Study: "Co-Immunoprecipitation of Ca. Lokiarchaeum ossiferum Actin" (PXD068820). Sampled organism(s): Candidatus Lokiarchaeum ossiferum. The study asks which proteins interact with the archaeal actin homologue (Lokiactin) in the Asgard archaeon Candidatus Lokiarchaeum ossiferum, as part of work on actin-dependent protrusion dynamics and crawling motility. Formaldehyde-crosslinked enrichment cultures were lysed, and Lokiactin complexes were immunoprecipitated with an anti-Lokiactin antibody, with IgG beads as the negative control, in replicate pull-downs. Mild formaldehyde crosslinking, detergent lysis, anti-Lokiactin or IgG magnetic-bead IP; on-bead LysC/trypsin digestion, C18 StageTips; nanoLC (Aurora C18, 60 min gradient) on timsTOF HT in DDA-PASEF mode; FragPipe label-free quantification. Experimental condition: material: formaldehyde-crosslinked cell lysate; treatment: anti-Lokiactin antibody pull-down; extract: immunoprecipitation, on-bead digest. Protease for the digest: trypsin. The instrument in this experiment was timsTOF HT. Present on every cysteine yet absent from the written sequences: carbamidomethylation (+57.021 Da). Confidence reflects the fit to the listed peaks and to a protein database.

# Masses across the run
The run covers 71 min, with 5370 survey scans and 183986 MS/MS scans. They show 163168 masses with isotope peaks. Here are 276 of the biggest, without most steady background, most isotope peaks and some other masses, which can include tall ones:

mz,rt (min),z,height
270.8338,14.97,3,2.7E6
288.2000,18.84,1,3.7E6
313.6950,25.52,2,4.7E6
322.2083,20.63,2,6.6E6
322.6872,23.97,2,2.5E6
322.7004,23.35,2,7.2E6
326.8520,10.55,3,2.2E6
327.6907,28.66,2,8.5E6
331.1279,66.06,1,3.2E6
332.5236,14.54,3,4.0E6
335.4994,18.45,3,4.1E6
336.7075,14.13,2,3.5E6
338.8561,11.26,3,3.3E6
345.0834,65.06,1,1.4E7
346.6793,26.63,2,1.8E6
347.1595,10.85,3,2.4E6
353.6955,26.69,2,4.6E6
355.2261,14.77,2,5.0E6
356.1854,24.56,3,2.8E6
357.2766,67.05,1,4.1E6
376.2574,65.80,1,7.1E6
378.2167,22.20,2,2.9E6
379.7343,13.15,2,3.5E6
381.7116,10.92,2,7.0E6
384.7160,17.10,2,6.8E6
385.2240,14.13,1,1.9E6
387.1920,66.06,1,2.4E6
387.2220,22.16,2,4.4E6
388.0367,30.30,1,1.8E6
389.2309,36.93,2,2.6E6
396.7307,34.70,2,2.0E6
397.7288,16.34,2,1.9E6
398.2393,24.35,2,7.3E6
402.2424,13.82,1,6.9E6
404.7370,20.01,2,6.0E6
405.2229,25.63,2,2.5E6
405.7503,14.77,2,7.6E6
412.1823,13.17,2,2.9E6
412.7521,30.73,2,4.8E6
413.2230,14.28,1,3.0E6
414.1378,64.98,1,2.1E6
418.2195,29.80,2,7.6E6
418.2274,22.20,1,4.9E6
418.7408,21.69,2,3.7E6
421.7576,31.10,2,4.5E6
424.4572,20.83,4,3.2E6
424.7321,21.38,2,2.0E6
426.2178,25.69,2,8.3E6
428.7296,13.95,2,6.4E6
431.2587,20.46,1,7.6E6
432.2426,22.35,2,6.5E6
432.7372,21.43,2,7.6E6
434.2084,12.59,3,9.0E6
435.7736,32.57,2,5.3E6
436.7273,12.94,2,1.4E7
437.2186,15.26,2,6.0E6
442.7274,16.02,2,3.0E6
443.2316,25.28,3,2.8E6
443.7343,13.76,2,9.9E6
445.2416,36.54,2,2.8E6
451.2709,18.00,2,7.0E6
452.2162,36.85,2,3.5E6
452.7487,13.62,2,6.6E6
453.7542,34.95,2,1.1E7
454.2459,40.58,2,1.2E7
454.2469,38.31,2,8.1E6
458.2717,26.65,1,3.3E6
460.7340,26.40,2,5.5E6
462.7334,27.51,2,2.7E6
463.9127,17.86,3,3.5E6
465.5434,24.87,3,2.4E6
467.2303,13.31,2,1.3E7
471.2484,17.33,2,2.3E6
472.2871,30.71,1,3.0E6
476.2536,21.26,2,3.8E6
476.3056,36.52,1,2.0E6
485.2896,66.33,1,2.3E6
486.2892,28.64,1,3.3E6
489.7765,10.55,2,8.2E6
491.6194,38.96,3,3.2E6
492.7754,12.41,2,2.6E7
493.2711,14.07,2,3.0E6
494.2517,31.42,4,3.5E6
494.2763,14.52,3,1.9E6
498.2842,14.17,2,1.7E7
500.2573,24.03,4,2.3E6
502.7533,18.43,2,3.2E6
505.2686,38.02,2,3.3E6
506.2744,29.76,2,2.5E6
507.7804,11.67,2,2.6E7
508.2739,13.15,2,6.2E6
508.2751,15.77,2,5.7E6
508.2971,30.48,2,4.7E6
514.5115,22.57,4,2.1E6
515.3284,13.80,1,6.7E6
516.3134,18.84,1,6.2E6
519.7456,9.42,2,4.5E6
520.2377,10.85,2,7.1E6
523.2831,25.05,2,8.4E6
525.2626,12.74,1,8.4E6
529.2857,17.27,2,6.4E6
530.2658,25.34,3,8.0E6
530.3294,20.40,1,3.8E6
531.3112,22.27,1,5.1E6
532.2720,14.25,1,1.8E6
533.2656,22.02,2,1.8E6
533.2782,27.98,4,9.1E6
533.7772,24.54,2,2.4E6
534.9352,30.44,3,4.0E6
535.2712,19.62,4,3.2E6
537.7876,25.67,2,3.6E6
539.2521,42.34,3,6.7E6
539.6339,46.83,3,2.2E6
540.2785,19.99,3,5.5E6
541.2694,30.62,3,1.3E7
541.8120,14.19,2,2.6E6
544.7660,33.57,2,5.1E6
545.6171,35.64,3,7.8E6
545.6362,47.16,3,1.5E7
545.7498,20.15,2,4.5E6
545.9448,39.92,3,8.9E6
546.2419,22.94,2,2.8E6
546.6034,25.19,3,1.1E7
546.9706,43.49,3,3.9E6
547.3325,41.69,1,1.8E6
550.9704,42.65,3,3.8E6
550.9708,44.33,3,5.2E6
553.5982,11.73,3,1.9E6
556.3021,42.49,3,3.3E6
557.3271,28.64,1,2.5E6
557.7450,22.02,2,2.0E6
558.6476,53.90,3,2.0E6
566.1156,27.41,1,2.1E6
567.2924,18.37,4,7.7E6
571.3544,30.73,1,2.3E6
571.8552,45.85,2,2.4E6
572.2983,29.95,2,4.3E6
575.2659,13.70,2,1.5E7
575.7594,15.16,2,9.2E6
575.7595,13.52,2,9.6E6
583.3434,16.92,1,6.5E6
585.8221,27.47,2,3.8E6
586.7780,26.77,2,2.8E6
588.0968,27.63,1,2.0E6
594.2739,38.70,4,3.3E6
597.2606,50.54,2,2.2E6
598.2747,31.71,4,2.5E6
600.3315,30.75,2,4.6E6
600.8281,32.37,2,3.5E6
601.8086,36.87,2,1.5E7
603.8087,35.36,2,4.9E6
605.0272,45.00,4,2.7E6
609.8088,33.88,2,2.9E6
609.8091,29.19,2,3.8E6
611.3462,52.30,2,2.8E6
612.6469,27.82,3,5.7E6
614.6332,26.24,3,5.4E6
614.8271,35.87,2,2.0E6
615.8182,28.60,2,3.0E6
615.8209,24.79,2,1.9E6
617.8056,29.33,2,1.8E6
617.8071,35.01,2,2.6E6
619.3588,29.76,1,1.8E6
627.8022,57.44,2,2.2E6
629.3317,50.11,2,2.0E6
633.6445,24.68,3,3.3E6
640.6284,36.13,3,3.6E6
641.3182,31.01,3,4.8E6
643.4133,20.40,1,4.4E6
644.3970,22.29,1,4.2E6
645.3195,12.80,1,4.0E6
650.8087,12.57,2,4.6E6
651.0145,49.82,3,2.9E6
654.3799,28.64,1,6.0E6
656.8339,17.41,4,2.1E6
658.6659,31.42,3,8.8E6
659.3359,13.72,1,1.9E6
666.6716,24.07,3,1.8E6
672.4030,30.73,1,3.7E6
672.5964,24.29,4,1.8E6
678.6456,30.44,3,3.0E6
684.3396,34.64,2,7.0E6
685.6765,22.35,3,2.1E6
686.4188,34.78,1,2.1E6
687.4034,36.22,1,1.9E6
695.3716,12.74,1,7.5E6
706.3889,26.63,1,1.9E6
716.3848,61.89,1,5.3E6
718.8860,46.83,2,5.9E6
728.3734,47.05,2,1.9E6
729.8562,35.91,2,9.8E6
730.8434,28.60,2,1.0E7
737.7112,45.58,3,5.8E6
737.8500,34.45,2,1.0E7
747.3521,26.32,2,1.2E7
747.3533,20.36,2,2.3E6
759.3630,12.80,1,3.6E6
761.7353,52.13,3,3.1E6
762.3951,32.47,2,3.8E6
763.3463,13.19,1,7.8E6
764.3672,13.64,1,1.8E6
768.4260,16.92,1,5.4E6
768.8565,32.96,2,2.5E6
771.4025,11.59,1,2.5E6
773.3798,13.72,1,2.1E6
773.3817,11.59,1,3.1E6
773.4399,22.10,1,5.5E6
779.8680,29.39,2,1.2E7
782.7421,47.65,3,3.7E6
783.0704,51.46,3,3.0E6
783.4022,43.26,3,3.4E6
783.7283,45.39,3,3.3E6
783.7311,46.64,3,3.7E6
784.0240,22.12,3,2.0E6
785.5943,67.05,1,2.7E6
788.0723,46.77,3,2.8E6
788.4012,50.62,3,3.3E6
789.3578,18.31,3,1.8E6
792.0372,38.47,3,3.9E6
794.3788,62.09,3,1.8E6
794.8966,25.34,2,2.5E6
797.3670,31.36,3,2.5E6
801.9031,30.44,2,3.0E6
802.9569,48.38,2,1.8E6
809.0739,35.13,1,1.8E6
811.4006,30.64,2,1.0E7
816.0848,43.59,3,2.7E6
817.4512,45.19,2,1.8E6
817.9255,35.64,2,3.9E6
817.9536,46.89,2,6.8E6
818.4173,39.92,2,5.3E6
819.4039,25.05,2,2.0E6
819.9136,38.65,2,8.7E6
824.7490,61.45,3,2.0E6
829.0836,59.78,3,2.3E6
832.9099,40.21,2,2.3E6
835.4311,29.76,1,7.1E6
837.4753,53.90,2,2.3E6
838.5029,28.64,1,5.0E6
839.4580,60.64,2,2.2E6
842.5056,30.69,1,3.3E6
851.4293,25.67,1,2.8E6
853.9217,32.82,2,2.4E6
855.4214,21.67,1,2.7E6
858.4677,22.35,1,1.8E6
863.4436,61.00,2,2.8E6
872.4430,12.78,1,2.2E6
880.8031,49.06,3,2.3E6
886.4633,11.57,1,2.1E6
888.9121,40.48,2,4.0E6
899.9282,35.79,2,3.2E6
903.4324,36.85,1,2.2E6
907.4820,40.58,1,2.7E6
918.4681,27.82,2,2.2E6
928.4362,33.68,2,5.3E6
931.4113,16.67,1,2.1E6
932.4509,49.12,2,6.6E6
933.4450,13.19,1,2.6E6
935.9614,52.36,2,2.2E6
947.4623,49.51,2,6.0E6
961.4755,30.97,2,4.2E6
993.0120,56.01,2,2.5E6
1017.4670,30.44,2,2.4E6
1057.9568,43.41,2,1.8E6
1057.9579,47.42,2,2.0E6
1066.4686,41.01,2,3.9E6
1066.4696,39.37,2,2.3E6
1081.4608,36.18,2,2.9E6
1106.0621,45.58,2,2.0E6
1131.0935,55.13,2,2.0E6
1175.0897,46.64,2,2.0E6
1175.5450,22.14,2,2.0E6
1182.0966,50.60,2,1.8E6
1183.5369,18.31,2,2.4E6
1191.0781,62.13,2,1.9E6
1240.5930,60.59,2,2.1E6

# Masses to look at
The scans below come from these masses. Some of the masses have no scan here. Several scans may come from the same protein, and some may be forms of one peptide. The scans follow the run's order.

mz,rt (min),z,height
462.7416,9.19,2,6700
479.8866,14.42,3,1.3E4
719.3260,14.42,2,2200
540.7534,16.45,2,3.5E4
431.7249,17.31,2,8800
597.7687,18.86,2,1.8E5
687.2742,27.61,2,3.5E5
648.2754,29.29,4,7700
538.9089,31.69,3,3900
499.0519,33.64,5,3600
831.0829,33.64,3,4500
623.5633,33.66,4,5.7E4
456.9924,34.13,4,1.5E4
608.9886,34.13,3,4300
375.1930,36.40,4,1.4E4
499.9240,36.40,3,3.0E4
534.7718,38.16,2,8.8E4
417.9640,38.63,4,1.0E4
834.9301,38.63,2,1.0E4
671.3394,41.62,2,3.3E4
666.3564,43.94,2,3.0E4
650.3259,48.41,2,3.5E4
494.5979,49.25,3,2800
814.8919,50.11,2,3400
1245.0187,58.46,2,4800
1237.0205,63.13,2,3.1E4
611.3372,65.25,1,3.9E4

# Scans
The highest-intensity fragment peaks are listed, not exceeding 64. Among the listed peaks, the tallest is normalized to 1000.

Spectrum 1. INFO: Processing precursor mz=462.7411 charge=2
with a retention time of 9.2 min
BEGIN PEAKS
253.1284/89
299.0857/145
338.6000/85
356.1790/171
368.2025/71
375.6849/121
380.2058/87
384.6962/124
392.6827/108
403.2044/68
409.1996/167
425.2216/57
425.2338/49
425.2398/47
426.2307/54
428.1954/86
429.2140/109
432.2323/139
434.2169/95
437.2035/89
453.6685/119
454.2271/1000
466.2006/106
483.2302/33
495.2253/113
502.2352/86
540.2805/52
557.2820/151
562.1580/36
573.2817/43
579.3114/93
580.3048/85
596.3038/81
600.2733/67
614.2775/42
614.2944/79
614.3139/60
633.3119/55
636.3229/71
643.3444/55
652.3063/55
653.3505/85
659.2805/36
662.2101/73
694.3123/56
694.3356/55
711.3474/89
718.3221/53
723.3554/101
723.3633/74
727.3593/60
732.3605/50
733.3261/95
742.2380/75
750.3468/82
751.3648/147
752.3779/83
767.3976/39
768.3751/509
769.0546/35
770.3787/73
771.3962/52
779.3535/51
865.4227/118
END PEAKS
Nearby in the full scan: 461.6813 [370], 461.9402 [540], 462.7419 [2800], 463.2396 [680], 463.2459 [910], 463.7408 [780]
Call: RGPGGPGGNR (secure, 99%)
Source protein: Small ribosomal subunit protein uS5 (rps5, A0ABY6HUR8)
Peak annotations: b6-17^2 (253.13); y8^2 (356.18); b4 (368.20); b9^2 (375.68); y9^2 (384.70); y4 (403.20); b5 (425.22); precursor-17^2 (454.23); y5-17 (483.23); y6 (557.28); y7 (614.29); b8 (636.32); y8-17 (694.34); y8 (711.35); b9-18 (732.36); b9-17 (733.33); y9 (768.38)

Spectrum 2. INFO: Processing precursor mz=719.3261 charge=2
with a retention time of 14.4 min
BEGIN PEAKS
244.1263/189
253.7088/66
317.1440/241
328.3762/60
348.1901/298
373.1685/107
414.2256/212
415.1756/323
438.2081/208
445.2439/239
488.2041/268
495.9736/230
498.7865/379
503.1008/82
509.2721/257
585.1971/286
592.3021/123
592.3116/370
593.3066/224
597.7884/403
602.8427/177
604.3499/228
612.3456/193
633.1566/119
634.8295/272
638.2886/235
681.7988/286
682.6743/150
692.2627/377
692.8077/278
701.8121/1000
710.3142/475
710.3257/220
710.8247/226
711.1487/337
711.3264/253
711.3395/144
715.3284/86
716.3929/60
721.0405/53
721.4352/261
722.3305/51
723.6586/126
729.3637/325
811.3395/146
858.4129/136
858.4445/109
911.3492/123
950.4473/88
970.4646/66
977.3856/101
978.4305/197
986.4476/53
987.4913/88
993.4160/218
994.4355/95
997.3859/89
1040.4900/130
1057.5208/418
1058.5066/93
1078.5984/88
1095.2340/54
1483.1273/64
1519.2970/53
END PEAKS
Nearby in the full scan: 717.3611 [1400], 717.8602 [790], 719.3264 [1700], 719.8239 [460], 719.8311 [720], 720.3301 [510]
Call: ENHAEQHFPSNK (probable, 95%)
Source protein: Dihydromethanophenazine:CoB--CoM heterodisulfide reductase subunit D (NEF87_004857, A0ABY6HYH4)
Peak annotations: y2-17 (244.13); y3 (348.19); y4 (445.24); b8-18^2 (488.20); y5 (592.31); y10^2 (597.79); b6-17 (692.26); precursor-18^2 (710.33); precursor-17^2 (710.82); precursor-17^2 M+1 (711.33); y6 (729.36); b8 (993.42); y9-17 (1040.49); y9 (1057.52)

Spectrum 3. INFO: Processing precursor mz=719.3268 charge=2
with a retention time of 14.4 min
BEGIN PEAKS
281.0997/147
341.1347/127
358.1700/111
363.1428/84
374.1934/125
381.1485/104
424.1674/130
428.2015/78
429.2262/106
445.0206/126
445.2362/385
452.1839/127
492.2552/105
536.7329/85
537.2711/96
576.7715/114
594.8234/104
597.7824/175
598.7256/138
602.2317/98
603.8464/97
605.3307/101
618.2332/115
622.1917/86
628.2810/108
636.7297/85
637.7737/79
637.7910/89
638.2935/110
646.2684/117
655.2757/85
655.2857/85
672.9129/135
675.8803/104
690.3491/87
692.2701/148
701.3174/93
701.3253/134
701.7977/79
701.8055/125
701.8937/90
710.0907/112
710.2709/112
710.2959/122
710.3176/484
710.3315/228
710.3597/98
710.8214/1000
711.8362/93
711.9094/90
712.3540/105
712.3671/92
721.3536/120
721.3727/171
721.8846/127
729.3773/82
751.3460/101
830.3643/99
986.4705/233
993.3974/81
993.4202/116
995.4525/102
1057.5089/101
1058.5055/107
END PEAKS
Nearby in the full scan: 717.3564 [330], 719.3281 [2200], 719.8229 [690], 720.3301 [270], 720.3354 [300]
Same precursor as scan 2 and at about the same time. Recurring here: scan 2's b8, y4, y6, y9 and y10^2.
Call: ENHAEQHFPSNK (secure, 98%)
Source protein: Dihydromethanophenazine:CoB--CoM heterodisulfide reductase subunit D (NEF87_004857, A0ABY6HYH4)
Peak annotations: b3-18 (363.14); b3 (381.15); y4 (445.24); b4 (452.18); b9-18^2 (536.73); y10^2 (597.78); b11-17^2 (637.77); b11^2 (646.27); b6-17 (692.27); precursor-18^2 (710.32); precursor-17^2 (710.82); y6-17 (712.35); y6 (729.38); y8 (986.47); b8 (993.42); y9 (1057.51); y9 M+1 (1058.51)

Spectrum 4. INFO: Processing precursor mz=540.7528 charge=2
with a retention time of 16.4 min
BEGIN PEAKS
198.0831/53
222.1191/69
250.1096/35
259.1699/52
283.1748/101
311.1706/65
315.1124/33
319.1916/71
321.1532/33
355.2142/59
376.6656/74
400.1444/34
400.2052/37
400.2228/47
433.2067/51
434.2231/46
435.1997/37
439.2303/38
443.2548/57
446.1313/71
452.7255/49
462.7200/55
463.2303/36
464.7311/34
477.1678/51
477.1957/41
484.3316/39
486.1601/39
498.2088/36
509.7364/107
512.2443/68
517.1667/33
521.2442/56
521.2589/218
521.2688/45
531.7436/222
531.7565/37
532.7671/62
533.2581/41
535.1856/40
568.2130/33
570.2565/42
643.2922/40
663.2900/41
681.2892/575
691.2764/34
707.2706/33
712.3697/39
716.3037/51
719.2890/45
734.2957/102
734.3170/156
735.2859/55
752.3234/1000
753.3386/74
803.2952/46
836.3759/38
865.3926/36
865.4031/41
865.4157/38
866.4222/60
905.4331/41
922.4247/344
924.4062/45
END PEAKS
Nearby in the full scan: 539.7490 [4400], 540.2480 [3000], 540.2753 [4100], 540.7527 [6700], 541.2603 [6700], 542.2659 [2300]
Call: GTGLACSDTAK (secure, 99%)
Source protein: Small ribosomal subunit protein uS5 (rps5, A0ABY6HUR8)
Peak annotations: b4-18 (311.17); y3 (319.19); y7^2 (376.67); b5 (400.22); y8^2 (433.21); y4 (434.22); y10^2 (512.24); y5 (521.26); precursor-18^2 (531.74); y6 (681.29); y7-18 (734.32); y7-17 (735.29); y7 (752.32); y8 (865.40); y9 (922.42)

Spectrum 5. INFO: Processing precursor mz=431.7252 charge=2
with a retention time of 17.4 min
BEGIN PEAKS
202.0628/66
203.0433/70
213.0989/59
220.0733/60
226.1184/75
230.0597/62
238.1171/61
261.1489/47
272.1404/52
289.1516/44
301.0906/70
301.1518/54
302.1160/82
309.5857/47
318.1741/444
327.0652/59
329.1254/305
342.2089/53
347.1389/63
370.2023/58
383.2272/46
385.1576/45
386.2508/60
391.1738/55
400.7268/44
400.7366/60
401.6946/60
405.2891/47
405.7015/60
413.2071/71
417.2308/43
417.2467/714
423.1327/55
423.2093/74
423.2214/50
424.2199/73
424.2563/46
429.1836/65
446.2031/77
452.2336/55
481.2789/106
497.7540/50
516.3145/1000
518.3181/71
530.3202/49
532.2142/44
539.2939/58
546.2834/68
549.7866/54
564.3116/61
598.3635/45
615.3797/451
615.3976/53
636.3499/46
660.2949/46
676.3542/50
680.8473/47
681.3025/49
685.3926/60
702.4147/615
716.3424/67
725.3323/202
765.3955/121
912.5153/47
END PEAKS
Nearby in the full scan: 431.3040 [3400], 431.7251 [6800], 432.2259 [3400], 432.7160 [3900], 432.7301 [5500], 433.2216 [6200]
Call: CSVVVGNK (secure, 99%)
Source protein: Small ribosomal subunit protein uS5 (rps5, A0ABY6HUR8)
Peak annotations: a2 (220.07); b2-18 (230.06); y3-17 (301.15); y3 (318.17); b3-18 (329.13); b3 (347.14); y4 (417.25); precursor-17^2 (423.21); b4 (446.20); y5 (516.31); y6-17 (598.36); y6 (615.38); y7-17 (685.39); y7 (702.41); b7 (716.34)

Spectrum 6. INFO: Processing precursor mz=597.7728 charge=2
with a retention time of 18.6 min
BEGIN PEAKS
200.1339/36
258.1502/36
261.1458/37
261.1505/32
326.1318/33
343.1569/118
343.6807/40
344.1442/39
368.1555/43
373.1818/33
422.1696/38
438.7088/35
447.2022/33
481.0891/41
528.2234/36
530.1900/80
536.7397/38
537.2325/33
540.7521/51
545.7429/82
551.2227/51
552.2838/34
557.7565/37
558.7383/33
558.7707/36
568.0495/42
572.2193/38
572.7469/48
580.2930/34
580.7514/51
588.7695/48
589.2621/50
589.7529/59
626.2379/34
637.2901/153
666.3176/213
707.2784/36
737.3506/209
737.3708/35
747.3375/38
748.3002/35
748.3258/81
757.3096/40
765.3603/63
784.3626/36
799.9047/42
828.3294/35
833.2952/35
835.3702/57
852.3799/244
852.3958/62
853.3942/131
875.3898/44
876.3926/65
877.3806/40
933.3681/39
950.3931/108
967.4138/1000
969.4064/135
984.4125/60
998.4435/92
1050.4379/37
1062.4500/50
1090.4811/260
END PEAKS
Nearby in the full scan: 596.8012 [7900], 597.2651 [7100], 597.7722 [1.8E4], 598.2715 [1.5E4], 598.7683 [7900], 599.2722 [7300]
Call: NLDDANNQYK (secure, 99%)
Source protein: Dihydromethanophenazine:CoB--CoM heterodisulfide reductase subunit D (NEF87_004857, A0ABY6HYH4)
Peak annotations: b3-17 (326.13); b3 (343.16); int(LDD) (344.14); y9^2 (540.75); y4 (552.28); precursor-18^2 (588.77); precursor-17^2 (589.26); b6-17 (626.24); y5 (666.32); y6 (737.35); b7 (757.31); y7-17 (835.37); y7 (852.38); y8-17 (950.39); y8 (967.41)

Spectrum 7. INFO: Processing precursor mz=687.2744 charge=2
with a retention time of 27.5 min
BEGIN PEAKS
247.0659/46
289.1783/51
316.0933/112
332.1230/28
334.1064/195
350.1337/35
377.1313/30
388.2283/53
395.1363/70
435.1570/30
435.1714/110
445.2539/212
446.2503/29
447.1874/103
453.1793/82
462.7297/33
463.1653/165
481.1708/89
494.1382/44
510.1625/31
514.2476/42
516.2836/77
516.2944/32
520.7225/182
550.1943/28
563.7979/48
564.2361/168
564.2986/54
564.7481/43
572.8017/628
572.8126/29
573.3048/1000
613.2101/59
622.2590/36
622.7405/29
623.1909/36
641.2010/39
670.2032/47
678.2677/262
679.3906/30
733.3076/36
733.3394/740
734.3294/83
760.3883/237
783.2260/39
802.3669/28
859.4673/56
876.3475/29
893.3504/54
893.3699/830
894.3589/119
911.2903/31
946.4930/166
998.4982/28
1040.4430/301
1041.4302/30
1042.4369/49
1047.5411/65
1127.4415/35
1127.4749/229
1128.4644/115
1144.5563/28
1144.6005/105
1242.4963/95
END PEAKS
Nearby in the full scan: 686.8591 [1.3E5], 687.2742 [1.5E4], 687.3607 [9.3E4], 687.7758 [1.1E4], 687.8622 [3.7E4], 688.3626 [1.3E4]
Call: MDSFCCGAGGGVR (secure, 99%)
Source protein: Dihydromethanophenazine:CoB--CoM heterodisulfide reductase subunit D (NEF87_004857, A0ABY6HYH4)
Peak annotations: b3-18 (316.09); int(DSF-18) (332.12); b3 (334.11); int(DSF) (350.13); y4 (388.23); int(SFC) (395.14); y5 (445.25); y9^2 (447.19); a4 (453.18); b4-18 (463.17); b4 (481.17); int(DSFC) (510.16); y6 (516.28); y10^2 (520.72); y11^2 (564.24); y7 (573.30); a5 (613.21); b5-18 (623.19); b5 (641.20); precursor-18^2 (678.27); y8 (733.34); b6-18 (783.23); y9-17 (876.35); y9 (893.37); b8-18 (911.29); y10 (1040.44); y11 (1127.47); y12 (1242.50)

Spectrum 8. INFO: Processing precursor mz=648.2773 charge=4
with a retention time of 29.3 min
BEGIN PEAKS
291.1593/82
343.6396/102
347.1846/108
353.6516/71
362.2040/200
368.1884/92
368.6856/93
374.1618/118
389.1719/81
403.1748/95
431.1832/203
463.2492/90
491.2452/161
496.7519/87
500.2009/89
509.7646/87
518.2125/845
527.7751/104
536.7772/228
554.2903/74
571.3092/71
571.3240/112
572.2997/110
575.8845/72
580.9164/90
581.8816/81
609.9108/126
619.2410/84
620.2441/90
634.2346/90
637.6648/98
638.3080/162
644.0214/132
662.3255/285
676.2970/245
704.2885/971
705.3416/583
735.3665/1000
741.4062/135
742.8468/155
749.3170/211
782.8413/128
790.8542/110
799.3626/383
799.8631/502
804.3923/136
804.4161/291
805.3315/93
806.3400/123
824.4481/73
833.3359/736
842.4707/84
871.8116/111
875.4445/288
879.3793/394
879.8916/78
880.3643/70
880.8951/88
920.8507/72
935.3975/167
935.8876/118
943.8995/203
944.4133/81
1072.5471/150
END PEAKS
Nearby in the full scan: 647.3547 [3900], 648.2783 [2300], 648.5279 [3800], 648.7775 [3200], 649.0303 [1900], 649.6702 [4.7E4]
Call: RGCGSWECNCGGHHSIPFEASGK (secure, 99%)
Source protein: Small ribosomal subunit protein uS5 (rps5, A0ABY6HUR8)
Peak annotations: b6-18^2 (343.64); y4 (362.20); y7^2 (368.19); b3 (374.16); b4 (431.18); y5 (491.25); b5-18 (500.20); b5 (518.21); y10-18^2 (527.78); y10^2 (536.78); b16^3 (619.24); b10^2 (634.23); y6 (638.31); precursor-17^4 (644.02); y13^2 (662.33); a6 (676.30); b6 (704.29); y7 (735.37); y15-17^2 (790.85); y15^2 (799.36); y15^2 M+1 (799.86); b7 (833.34); b15^2 (871.81); y16^2 (879.38); y17-17^2 (935.40); y17^2 (943.90); y10 (1072.55)

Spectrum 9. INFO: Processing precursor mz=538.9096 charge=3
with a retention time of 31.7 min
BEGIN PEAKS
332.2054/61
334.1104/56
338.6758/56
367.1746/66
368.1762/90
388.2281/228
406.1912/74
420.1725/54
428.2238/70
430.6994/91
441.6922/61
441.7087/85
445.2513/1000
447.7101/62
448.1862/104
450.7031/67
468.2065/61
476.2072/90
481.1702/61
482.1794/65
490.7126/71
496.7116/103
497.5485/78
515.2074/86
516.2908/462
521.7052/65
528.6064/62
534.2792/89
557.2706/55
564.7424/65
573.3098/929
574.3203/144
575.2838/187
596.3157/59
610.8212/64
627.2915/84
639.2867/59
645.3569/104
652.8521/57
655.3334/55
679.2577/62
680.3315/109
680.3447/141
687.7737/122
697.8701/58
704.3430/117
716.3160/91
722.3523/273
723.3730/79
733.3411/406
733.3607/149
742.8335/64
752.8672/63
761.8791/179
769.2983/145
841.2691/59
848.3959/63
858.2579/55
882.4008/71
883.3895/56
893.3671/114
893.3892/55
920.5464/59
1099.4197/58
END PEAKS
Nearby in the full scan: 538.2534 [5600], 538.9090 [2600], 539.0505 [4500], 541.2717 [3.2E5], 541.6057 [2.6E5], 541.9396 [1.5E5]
Relative to scan 7, this peptide measures about 241.17 Da heavier. Recurring here: that scan's y4, y5, y6, y7, y8 and y9. Moved by the same mass: scan 7's b3 to 575.28 (b5 here), b4 to 722.35 (b6 here).
Call: IKMDSFCCGAGGGVR (secure, 99%)
Source protein: Dihydromethanophenazine:CoB--CoM heterodisulfide reductase subunit D (NEF87_004857, A0ABY6HYH4)
Peak annotations: y8^2 (367.17); y4 (388.23); y5-17 (428.22); b7^2 (441.69); y5 (445.25); int(MDSF) (481.17); y6 (516.29); b8^2 (521.71); b5-18 (557.27); y7 (573.31); b5 (575.28); b6-18 (704.34); y8-17 (716.32); b6 (722.35); y8 (733.34); y9 (893.37); b9 (1099.42)

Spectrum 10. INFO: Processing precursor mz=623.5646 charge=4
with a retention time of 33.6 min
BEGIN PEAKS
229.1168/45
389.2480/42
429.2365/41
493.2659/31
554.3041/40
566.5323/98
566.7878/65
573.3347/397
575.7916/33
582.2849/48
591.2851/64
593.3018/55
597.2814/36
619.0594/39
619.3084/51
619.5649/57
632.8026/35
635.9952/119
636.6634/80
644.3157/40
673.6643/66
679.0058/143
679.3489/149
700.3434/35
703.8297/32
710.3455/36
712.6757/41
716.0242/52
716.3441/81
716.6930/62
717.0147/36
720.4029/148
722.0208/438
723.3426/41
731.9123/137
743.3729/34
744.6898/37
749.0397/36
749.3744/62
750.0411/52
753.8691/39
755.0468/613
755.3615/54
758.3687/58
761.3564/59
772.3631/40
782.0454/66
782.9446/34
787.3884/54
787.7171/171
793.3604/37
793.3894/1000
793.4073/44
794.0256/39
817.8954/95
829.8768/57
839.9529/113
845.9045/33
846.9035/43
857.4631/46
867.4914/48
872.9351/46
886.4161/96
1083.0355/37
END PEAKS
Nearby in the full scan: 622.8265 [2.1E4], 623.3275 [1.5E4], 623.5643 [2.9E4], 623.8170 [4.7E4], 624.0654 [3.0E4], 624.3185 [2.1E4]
Call: IDVEEALRENHAEQHFPSNKK (secure, 99%)
Source protein: Dihydromethanophenazine:CoB--CoM heterodisulfide reductase subunit D (NEF87_004857, A0ABY6HYH4)
Peak annotations: b2 (229.12); y3 (389.25); y7^2 (429.24); y8^2 (493.27); y19^4 (566.53); y19^4 M+1 (566.79); y5 (573.33); b15^3 (591.29); y10^2 (593.30); precursor-18^4 (619.06); precursor-17^4 (619.31); precursor-17^4 M+1 (619.56); y16^3 (636.00); y17^3 (679.01); y12-17^2 (710.35); y6 (720.40); y18^3 (722.02); b13^2 (753.87); y19^3 (755.05); y20^3 (793.39); b14^2 (817.90); y7 (857.46); b15^2 (886.42)

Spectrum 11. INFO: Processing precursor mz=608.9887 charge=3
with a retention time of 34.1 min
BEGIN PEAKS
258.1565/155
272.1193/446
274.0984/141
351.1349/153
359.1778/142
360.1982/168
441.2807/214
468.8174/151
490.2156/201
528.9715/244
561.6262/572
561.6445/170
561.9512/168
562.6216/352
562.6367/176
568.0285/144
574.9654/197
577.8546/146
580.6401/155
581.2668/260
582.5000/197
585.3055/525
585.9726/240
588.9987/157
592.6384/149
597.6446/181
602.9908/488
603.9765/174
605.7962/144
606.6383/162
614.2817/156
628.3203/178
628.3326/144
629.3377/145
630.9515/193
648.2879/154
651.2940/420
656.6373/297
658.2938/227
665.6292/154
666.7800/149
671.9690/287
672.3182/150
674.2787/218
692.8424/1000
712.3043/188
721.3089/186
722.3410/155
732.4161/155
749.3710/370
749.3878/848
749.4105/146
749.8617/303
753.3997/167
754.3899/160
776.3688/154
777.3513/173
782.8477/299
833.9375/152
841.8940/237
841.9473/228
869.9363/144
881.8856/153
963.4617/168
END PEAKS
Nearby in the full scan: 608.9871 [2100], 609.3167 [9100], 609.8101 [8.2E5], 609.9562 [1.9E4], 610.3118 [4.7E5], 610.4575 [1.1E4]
Call: AAGKIEHEWFEVPRR (probable, 90%)
Source protein: Dihydromethanophenazine:CoB--CoM heterodisulfide reductase subunit D (NEF87_004857, A0ABY6HYH4)
Peak annotations: b5 (441.28); precursor-18^3 (602.99); y9^2 (628.32); y10^2 (692.84); y11^2 (749.39); y13^2 (841.95)

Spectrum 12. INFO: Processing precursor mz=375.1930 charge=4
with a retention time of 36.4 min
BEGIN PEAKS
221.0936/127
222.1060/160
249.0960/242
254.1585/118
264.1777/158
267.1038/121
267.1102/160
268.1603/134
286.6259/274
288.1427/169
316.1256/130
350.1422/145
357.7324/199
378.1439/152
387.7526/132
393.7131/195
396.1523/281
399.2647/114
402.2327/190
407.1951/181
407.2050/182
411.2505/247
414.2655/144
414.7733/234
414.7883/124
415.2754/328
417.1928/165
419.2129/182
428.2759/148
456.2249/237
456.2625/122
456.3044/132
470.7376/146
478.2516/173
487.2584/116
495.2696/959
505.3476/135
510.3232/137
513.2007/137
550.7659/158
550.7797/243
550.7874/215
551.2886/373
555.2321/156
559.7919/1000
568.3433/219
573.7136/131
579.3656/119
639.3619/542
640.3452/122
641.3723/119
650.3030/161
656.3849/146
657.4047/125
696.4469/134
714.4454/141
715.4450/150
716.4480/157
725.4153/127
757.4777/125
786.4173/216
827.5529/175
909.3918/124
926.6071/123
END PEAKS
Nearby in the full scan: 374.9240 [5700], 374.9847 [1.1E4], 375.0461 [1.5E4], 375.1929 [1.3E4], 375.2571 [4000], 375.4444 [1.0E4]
Call: IEHEWFEVPRR (secure, 99%)
Source protein: Dihydromethanophenazine:CoB--CoM heterodisulfide reductase subunit D (NEF87_004857, A0ABY6HYH4)
Peak annotations: y4^2 (264.18); int(EHE-18) (378.14); y6-17^2 (393.71); int(EHE) (396.15); y6^2 (402.23); y3-17 (411.25); y9^3 (419.21); y3 (428.28); y7^2 (495.27); y4-17 (510.32); y8-18^2 (550.79); y8^2 (559.79); y5-17 (639.36); y5 (656.38); y6-17 (786.42)

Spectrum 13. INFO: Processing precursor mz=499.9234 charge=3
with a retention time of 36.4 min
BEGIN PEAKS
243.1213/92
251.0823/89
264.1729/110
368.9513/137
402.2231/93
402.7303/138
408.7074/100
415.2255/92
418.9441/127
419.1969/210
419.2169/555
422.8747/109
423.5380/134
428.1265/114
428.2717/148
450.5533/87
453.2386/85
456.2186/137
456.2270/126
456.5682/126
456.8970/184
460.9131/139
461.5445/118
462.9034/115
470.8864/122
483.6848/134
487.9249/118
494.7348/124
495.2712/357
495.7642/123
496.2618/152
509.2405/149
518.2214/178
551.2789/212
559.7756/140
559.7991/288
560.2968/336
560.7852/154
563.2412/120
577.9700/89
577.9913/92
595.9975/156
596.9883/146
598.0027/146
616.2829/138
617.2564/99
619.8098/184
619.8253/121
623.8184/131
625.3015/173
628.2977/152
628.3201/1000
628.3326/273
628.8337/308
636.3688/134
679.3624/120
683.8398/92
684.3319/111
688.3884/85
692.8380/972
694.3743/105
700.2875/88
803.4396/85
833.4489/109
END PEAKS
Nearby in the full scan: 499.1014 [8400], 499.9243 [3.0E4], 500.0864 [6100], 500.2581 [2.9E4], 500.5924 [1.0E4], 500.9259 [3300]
The same neutral mass as scan 12, at another charge and at about the same time. Recurring here: that scan's y3, y4^2, y6^2, y7^2, y8^2 and y9^3.
Call: IEHEWFEVPRR (secure, 99%)
Source protein: Dihydromethanophenazine:CoB--CoM heterodisulfide reductase subunit D (NEF87_004857, A0ABY6HYH4)
Peak annotations: y4^2 (264.17); y6^2 (402.22); y9^3 (419.22); y3 (428.27); y7^2 (495.27); b4 (509.24); y8-17^2 (551.28); y8^2 (559.80); y8^2 M+1 (560.30); y9-17^2 (619.81); y9^2 (628.32); y10-18^2 (683.84); y10-17^2 (684.33); y10^2 (692.84); y6 (803.44)

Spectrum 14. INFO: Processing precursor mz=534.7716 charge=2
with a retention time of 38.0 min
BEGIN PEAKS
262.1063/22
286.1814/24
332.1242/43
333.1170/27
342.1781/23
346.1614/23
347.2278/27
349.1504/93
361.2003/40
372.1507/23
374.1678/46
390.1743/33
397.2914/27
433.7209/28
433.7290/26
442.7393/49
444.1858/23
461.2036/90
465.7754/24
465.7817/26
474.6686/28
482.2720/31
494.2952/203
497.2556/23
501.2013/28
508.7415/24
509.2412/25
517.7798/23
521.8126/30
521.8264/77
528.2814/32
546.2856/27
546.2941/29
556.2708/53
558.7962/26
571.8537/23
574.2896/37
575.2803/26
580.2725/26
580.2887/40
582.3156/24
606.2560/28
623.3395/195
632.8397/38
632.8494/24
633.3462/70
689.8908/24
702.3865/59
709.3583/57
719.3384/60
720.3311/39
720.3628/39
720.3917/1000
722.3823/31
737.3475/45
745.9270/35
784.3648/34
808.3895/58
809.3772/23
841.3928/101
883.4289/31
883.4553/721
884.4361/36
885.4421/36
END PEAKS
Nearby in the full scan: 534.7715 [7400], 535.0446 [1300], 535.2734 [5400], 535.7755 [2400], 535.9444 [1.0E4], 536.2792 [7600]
Call: GQYPEFSIK (secure, 99%)
Source protein: Dihydromethanophenazine:CoB--CoM heterodisulfide reductase subunit D (NEF87_004857, A0ABY6HYH4)
Peak annotations: b3-17 (332.12); y3 (347.23); b3 (349.15); int(PEF) (374.17); y7-17^2 (433.72); int(PEFS) (461.20); y4 (494.30); y8-18^2 (497.26); int(PEFSI) (574.29); y5 (623.34); y6-18 (702.39); y6 (720.39); y7 (883.46)

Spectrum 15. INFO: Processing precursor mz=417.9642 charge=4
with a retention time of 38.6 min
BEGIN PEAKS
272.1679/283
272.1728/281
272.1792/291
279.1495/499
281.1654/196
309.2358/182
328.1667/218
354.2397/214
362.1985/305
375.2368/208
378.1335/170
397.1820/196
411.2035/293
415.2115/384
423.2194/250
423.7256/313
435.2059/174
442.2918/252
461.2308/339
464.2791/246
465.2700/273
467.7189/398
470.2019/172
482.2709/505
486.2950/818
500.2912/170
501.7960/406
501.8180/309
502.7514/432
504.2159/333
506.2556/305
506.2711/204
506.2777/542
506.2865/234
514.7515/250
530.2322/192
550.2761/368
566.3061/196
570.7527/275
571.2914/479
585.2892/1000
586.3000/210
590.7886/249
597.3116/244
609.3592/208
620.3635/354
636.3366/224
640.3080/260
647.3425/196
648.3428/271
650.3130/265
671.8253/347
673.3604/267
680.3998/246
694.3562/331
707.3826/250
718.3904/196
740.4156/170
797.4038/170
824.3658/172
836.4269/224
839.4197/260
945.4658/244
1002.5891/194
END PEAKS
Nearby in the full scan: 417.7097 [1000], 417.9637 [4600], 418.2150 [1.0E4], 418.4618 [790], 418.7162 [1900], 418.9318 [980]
Call: AAGKIEHEWFEVPR (probable, 90%)
Source protein: Dihydromethanophenazine:CoB--CoM heterodisulfide reductase subunit D (NEF87_004857, A0ABY6HYH4)
Peak annotations: y2 (272.17); y4-18 (482.27); y4 (500.29); b9-18^2 (502.75); y8^2 (550.28); b10^2 (585.29); y5 (647.34); b7 (707.38); b8 (836.43)

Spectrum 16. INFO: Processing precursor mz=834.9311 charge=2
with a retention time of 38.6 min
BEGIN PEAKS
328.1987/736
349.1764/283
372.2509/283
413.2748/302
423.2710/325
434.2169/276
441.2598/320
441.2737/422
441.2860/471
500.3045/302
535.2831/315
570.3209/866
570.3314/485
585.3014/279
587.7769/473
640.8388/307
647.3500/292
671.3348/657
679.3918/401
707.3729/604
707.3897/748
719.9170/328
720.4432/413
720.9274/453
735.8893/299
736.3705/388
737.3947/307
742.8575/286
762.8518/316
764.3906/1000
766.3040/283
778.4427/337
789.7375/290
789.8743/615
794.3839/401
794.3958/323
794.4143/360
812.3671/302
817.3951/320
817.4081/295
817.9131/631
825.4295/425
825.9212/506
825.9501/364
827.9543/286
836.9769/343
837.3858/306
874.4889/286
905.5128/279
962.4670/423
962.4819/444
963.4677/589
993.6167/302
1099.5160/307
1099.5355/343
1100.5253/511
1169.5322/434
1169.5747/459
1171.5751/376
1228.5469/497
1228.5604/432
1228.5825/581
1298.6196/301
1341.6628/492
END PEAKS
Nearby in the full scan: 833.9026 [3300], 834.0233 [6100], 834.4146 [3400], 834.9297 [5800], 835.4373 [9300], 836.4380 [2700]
Same neutral mass as scan 15, in a different charge state and at about the same time. The peaks in common include scan 15's b7, b10^2 and y5.
Call: AAGKIEHEWFEVPR (secure, 99%)
Source protein: Dihydromethanophenazine:CoB--CoM heterodisulfide reductase subunit D (NEF87_004857, A0ABY6HYH4)
Peak annotations: b4 (328.20); b5-18 (423.27); b5 (441.29); b6 (570.32); b10^2 (585.30); y5 (647.35); y10^2 (671.33); a7 (679.39); b7 (707.39); precursor-18^2 (825.92); y7 (962.47); y8 (1099.54); b10 (1169.57); y9 (1228.58); b11 (1298.62); y10 (1341.66)

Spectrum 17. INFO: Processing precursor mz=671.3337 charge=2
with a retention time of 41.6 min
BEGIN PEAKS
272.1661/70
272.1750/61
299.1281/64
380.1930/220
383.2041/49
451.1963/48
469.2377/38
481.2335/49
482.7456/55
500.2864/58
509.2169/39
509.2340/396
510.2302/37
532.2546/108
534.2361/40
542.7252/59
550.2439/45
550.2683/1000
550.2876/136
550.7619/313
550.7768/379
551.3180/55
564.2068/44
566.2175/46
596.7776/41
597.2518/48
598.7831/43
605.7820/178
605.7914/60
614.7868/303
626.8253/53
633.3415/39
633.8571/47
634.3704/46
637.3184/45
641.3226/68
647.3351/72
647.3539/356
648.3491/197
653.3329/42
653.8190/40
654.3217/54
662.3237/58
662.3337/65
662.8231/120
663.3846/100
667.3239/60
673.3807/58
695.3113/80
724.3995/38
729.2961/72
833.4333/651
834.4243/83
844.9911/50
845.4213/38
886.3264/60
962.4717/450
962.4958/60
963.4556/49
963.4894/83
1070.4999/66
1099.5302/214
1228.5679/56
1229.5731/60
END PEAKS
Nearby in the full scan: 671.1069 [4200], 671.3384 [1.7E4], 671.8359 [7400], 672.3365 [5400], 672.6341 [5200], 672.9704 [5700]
Relative to scan 13, this peptide measures about 156.10 Da lighter. The peaks in common include scan 13's b4. Shifted by that mass, divided by the ion's charge: scan 13's y3 to 272.18 (y2 here), y6 to 647.35 (y5 here), y9^2 to 550.27 (y8^2 here), y10^2 to 614.79 (y9^2 here).
Call: IEHEWFEVPR (secure, 99%)
Source protein: Dihydromethanophenazine:CoB--CoM heterodisulfide reductase subunit D (NEF87_004857, A0ABY6HYH4)
Peak annotations: y2 (272.18); b3 (380.19); y4 (500.29); b4 (509.23); y8^2 (550.27); y9-18^2 (605.78); y9^2 (614.79); y5 (647.35); precursor-18^2 (662.32); precursor-17^2 (662.82); b5 (695.31); y6 (833.43); y7 (962.47); b8 (1070.50); y8 (1099.53); y9 (1228.57); y9 M+1 (1229.57)

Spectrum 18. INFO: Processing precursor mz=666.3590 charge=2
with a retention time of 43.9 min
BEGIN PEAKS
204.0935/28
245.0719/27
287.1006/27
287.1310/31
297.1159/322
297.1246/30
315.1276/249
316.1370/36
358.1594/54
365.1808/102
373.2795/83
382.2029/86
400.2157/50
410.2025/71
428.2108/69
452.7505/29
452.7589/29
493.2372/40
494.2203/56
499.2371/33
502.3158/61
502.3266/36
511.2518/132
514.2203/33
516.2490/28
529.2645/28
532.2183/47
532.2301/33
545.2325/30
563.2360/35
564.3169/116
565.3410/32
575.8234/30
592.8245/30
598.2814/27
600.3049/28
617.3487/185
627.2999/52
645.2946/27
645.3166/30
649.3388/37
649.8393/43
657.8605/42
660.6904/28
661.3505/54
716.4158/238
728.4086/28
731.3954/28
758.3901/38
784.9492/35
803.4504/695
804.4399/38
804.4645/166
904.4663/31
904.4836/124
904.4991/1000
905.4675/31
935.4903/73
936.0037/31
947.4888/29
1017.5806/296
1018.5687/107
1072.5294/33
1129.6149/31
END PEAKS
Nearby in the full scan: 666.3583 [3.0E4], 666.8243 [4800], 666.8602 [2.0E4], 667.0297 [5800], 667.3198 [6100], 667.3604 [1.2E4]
Call: EGQITSVDEILK (secure, 99%)
Source protein: Small ribosomal subunit protein uS5 (rps5, A0ABY6HUR8)
Peak annotations: a3 (287.13); b3-18 (297.12); b3 (315.13); int(DEI) (358.16); y3 (373.28); a4 (400.22); b4-18 (410.20); b4 (428.21); y8^2 (452.75); y4 (502.33); b5-18 (511.25); b5 (529.26); y10-18^2 (564.32); y11-18^2 (592.82); b6-18 (598.28); y5 (617.35); y6 (716.42); y7 (803.45); y8 (904.50); y9 (1017.58); b10 (1072.53)

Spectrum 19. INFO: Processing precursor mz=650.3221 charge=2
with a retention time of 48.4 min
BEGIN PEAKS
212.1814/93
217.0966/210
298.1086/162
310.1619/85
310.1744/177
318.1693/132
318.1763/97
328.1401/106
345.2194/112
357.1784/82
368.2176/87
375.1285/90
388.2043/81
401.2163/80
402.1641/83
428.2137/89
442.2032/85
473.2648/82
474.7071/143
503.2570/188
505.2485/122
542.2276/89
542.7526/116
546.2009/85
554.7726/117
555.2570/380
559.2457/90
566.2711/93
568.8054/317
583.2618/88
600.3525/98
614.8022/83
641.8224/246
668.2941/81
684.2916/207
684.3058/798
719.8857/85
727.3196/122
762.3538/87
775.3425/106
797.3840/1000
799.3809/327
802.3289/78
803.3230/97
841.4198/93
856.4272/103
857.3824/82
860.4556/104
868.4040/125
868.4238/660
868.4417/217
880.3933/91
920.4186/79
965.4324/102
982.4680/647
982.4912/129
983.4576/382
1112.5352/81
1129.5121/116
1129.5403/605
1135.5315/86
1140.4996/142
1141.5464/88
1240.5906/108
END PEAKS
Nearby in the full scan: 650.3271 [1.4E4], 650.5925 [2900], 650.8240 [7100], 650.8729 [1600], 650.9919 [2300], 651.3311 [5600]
Call: AVFNALENMYK (secure, 99%)
Source protein: Small ribosomal subunit protein uS5 (rps5, A0ABY6HUR8)
Peak annotations: y2 (310.17); b3 (318.18); int(LEN) (357.18); int(NALE) (428.21); b5 (503.26); y4 (555.26); y10^2 (614.80); precursor-17^2 (641.82); y5 (684.31); y6 (797.38); b8-18 (841.42); y7 (868.42); y8-17 (965.43); y8 (982.47); y9 (1129.54); b10-18 (1135.53)

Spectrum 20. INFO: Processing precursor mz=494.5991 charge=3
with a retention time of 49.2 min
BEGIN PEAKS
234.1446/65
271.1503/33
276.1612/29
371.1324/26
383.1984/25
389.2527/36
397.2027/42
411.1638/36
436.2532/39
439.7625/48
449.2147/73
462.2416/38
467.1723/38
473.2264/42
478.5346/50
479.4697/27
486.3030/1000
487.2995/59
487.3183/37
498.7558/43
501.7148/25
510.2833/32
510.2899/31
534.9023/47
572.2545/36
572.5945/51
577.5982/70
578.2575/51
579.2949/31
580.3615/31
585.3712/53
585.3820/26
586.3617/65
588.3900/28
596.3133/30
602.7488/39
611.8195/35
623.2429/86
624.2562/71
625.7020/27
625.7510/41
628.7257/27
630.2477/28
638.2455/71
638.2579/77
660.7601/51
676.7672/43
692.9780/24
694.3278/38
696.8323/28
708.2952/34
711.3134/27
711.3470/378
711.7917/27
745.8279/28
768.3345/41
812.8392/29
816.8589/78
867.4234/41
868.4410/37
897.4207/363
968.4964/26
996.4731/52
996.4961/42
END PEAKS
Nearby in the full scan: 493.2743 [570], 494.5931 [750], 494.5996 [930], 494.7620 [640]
Call: RNPLDDWVPLTR (secure, 99%)
Source protein: Small ribosomal subunit protein uS5 (rps5, A0ABY6HUR8)
Peak annotations: b2 (271.15); y2 (276.16); y3 (389.25); b7^2 (449.21); y4 (486.30); b8^2 (498.76); b5-17 (579.29); y5 (585.37); b5 (596.31); b6-17 (694.33); b6 (711.35); b7 (897.42); a8 (968.50); b8 (996.50)

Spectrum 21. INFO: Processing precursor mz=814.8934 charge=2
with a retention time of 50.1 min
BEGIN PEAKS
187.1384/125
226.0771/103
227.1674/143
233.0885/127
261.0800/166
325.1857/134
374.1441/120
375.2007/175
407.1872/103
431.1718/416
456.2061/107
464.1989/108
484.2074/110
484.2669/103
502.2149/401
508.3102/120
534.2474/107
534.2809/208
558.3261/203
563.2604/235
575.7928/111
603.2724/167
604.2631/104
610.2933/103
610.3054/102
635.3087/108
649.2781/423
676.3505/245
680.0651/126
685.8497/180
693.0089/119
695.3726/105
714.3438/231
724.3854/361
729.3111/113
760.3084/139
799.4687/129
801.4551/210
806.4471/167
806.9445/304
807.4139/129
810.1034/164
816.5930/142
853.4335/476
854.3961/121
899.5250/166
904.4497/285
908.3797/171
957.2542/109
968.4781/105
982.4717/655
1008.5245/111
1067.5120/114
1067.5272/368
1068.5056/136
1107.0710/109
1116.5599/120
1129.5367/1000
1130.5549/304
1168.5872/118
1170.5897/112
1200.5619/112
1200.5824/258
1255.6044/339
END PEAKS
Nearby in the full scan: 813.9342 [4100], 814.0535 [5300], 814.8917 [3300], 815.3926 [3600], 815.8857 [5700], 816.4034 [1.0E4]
Call: EMISTYDLIESAEK (favoured, 75%)
Source protein: Dihydromethanophenazine:CoB--CoM heterodisulfide reductase subunit D (NEF87_004857, A0ABY6HYH4), if the peptide is right
Peak annotations: y5 (563.26); y10-18^2 (575.79); y6 (676.35); y8 (904.45); y9 (1067.53); y10 (1168.59); y11 (1255.60)

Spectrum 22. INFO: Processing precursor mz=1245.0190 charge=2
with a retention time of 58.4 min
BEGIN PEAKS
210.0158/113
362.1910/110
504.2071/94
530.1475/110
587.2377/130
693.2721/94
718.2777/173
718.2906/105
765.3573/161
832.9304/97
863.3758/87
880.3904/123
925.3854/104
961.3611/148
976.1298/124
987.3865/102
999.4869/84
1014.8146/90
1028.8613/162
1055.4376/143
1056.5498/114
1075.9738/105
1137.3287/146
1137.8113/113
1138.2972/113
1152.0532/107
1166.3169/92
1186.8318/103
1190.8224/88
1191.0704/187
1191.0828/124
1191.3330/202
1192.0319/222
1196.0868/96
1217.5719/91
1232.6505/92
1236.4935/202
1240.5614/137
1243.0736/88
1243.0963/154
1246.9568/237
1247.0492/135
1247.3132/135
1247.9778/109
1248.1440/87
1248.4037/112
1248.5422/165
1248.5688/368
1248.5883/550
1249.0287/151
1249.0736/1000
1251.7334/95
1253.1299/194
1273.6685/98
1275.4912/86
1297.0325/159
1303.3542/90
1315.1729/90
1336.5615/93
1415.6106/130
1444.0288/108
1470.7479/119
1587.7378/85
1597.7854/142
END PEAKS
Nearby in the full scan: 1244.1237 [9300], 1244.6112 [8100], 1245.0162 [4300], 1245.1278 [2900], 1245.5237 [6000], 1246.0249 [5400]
Call: MDEGDAVGADIM(+15.99)LTECPFCWR (probable, 90%)
Source protein: Dihydromethanophenazine:CoB--CoM heterodisulfide reductase subunit D (NEF87_004857, A0ABY6HYH4)
Peak annotations: y3-17 (504.21); b5-18 (530.15); b7 (718.28); y5 (765.36); y6 (925.39); b10 (961.36); precursor-17^2 (1236.49); y10 (1415.61)

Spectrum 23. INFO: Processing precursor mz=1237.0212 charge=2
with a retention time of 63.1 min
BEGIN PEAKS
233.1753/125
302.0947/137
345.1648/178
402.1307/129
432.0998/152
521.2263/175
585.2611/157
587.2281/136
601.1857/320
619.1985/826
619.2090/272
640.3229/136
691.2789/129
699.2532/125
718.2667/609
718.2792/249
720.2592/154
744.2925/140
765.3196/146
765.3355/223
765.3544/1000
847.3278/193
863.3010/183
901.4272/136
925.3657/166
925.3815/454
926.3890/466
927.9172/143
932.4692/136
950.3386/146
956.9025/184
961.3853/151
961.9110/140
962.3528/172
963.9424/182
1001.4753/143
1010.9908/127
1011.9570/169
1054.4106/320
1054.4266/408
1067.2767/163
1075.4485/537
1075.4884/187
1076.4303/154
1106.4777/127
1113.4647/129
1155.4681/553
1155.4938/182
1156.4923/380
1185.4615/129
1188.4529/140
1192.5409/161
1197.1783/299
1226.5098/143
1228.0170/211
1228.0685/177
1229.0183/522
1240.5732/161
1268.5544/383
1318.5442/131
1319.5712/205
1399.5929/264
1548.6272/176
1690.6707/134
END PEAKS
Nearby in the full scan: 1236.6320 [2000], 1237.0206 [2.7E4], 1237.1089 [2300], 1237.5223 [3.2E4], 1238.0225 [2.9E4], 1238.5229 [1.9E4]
Relative to scan 22, the neutral mass is about 16.00 Da lighter. Recurring here: scan 22's b7, y5 and y6. Shifted by that mass: that scan's y10 to 1399.59.
Call: MDEGDAVGADIMLTECPFCWR (probable, 90%)
Source protein: Dihydromethanophenazine:CoB--CoM heterodisulfide reductase subunit D (NEF87_004857, A0ABY6HYH4)
Peak annotations: int(DEG) (302.09); y3 (521.23); b6-18 (601.19); b6 (619.20); b7 (718.27); y5 (765.35); y6 (925.38); y6 M+1 (926.39); y15^2 (927.92); y17-18^2 (1011.96); y7 (1054.43); y8 (1155.47); precursor-18^2 (1228.02); y9 (1268.55); b13 (1318.54); y10 (1399.59); b15 (1548.63); b16-18 (1690.67)

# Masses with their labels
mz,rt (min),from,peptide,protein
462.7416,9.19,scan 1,RGPGGPGGNR,rps5
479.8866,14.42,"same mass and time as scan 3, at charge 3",ENHAEQHFPSNK,Dihydromethanophenazine:CoB--CoM heterodisulfide reductase subunit D (A0ABY6HYH4)
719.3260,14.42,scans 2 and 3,ENHAEQHFPSNK,Dihydromethanophenazine:CoB--CoM heterodisulfide reductase subunit D (A0ABY6HYH4)
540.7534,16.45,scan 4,GTGLACSDTAK,rps5
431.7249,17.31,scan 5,CSVVVGNK,rps5
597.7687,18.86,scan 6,NLDDANNQYK,Dihydromethanophenazine:CoB--CoM heterodisulfide reductase subunit D (A0ABY6HYH4)
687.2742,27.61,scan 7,MDSFCCGAGGGVR,Dihydromethanophenazine:CoB--CoM heterodisulfide reductase subunit D (A0ABY6HYH4)
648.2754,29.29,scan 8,RGCGSWECNCGGHHSIPFEASGK,rps5
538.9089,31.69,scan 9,IKMDSFCCGAGGGVR,Dihydromethanophenazine:CoB--CoM heterodisulfide reductase subunit D (A0ABY6HYH4)
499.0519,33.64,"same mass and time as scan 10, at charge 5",IDVEEALRENHAEQHFPSNKK,Dihydromethanophenazine:CoB--CoM heterodisulfide reductase subunit D (A0ABY6HYH4)
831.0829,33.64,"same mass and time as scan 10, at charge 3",IDVEEALRENHAEQHFPSNKK,Dihydromethanophenazine:CoB--CoM heterodisulfide reductase subunit D (A0ABY6HYH4)
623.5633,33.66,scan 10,IDVEEALRENHAEQHFPSNKK,Dihydromethanophenazine:CoB--CoM heterodisulfide reductase subunit D (A0ABY6HYH4)
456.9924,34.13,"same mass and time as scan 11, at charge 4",AAGKIEHEWFEVPRR,Dihydromethanophenazine:CoB--CoM heterodisulfide reductase subunit D (A0ABY6HYH4)
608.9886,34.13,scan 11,AAGKIEHEWFEVPRR,Dihydromethanophenazine:CoB--CoM heterodisulfide reductase subunit D (A0ABY6HYH4)
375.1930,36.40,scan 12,IEHEWFEVPRR,Dihydromethanophenazine:CoB--CoM heterodisulfide reductase subunit D (A0ABY6HYH4)
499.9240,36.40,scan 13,IEHEWFEVPRR,Dihydromethanophenazine:CoB--CoM heterodisulfide reductase subunit D (A0ABY6HYH4)
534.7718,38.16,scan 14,GQYPEFSIK,Dihydromethanophenazine:CoB--CoM heterodisulfide reductase subunit D (A0ABY6HYH4)
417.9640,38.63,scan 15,AAGKIEHEWFEVPR,Dihydromethanophenazine:CoB--CoM heterodisulfide reductase subunit D (A0ABY6HYH4)
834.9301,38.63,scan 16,AAGKIEHEWFEVPR,Dihydromethanophenazine:CoB--CoM heterodisulfide reductase subunit D (A0ABY6HYH4)
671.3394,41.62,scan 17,IEHEWFEVPR,Dihydromethanophenazine:CoB--CoM heterodisulfide reductase subunit D (A0ABY6HYH4)
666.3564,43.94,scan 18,EGQITSVDEILK,rps5
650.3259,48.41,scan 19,AVFNALENMYK,rps5
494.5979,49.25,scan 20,RNPLDDWVPLTR,rps5
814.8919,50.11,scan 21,EMISTYDLIESAEK (uncertain),"Dihydromethanophenazine:CoB--CoM heterodisulfide reductase subunit D (A0ABY6HYH4), if the peptide is right"
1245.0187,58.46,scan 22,MDEGDAVGADIM(+15.99)LTECPFCWR,Dihydromethanophenazine:CoB--CoM heterodisulfide reductase subunit D (A0ABY6HYH4)
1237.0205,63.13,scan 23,MDEGDAVGADIMLTECPFCWR,Dihydromethanophenazine:CoB--CoM heterodisulfide reductase subunit D (A0ABY6HYH4)
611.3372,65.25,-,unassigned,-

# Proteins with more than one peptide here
- Scans 1, 4, 5, 8, 18, 19 and 20: 7 peptides of Small ribosomal subunit protein uS5 (rps5, A0ABY6HUR8). These scans cover residues 21-30, 44-55, 62-73, 115-122, 156-178, 192-202 and 230-240 of its 249 residues.
- Scans 2, 3, 6, 7, 9, 10, 11, 12, 13, 14, 15, 16, 17, 22 and 23: 11 peptides of Dihydromethanophenazine:CoB--CoM heterodisulfide reductase subunit D (NEF87_004857, A0ABY6HYH4). These scans cover residues 334-348, 364-387, 393-423 and 447-467 of its 469 residues. Scan 21 may belong here too.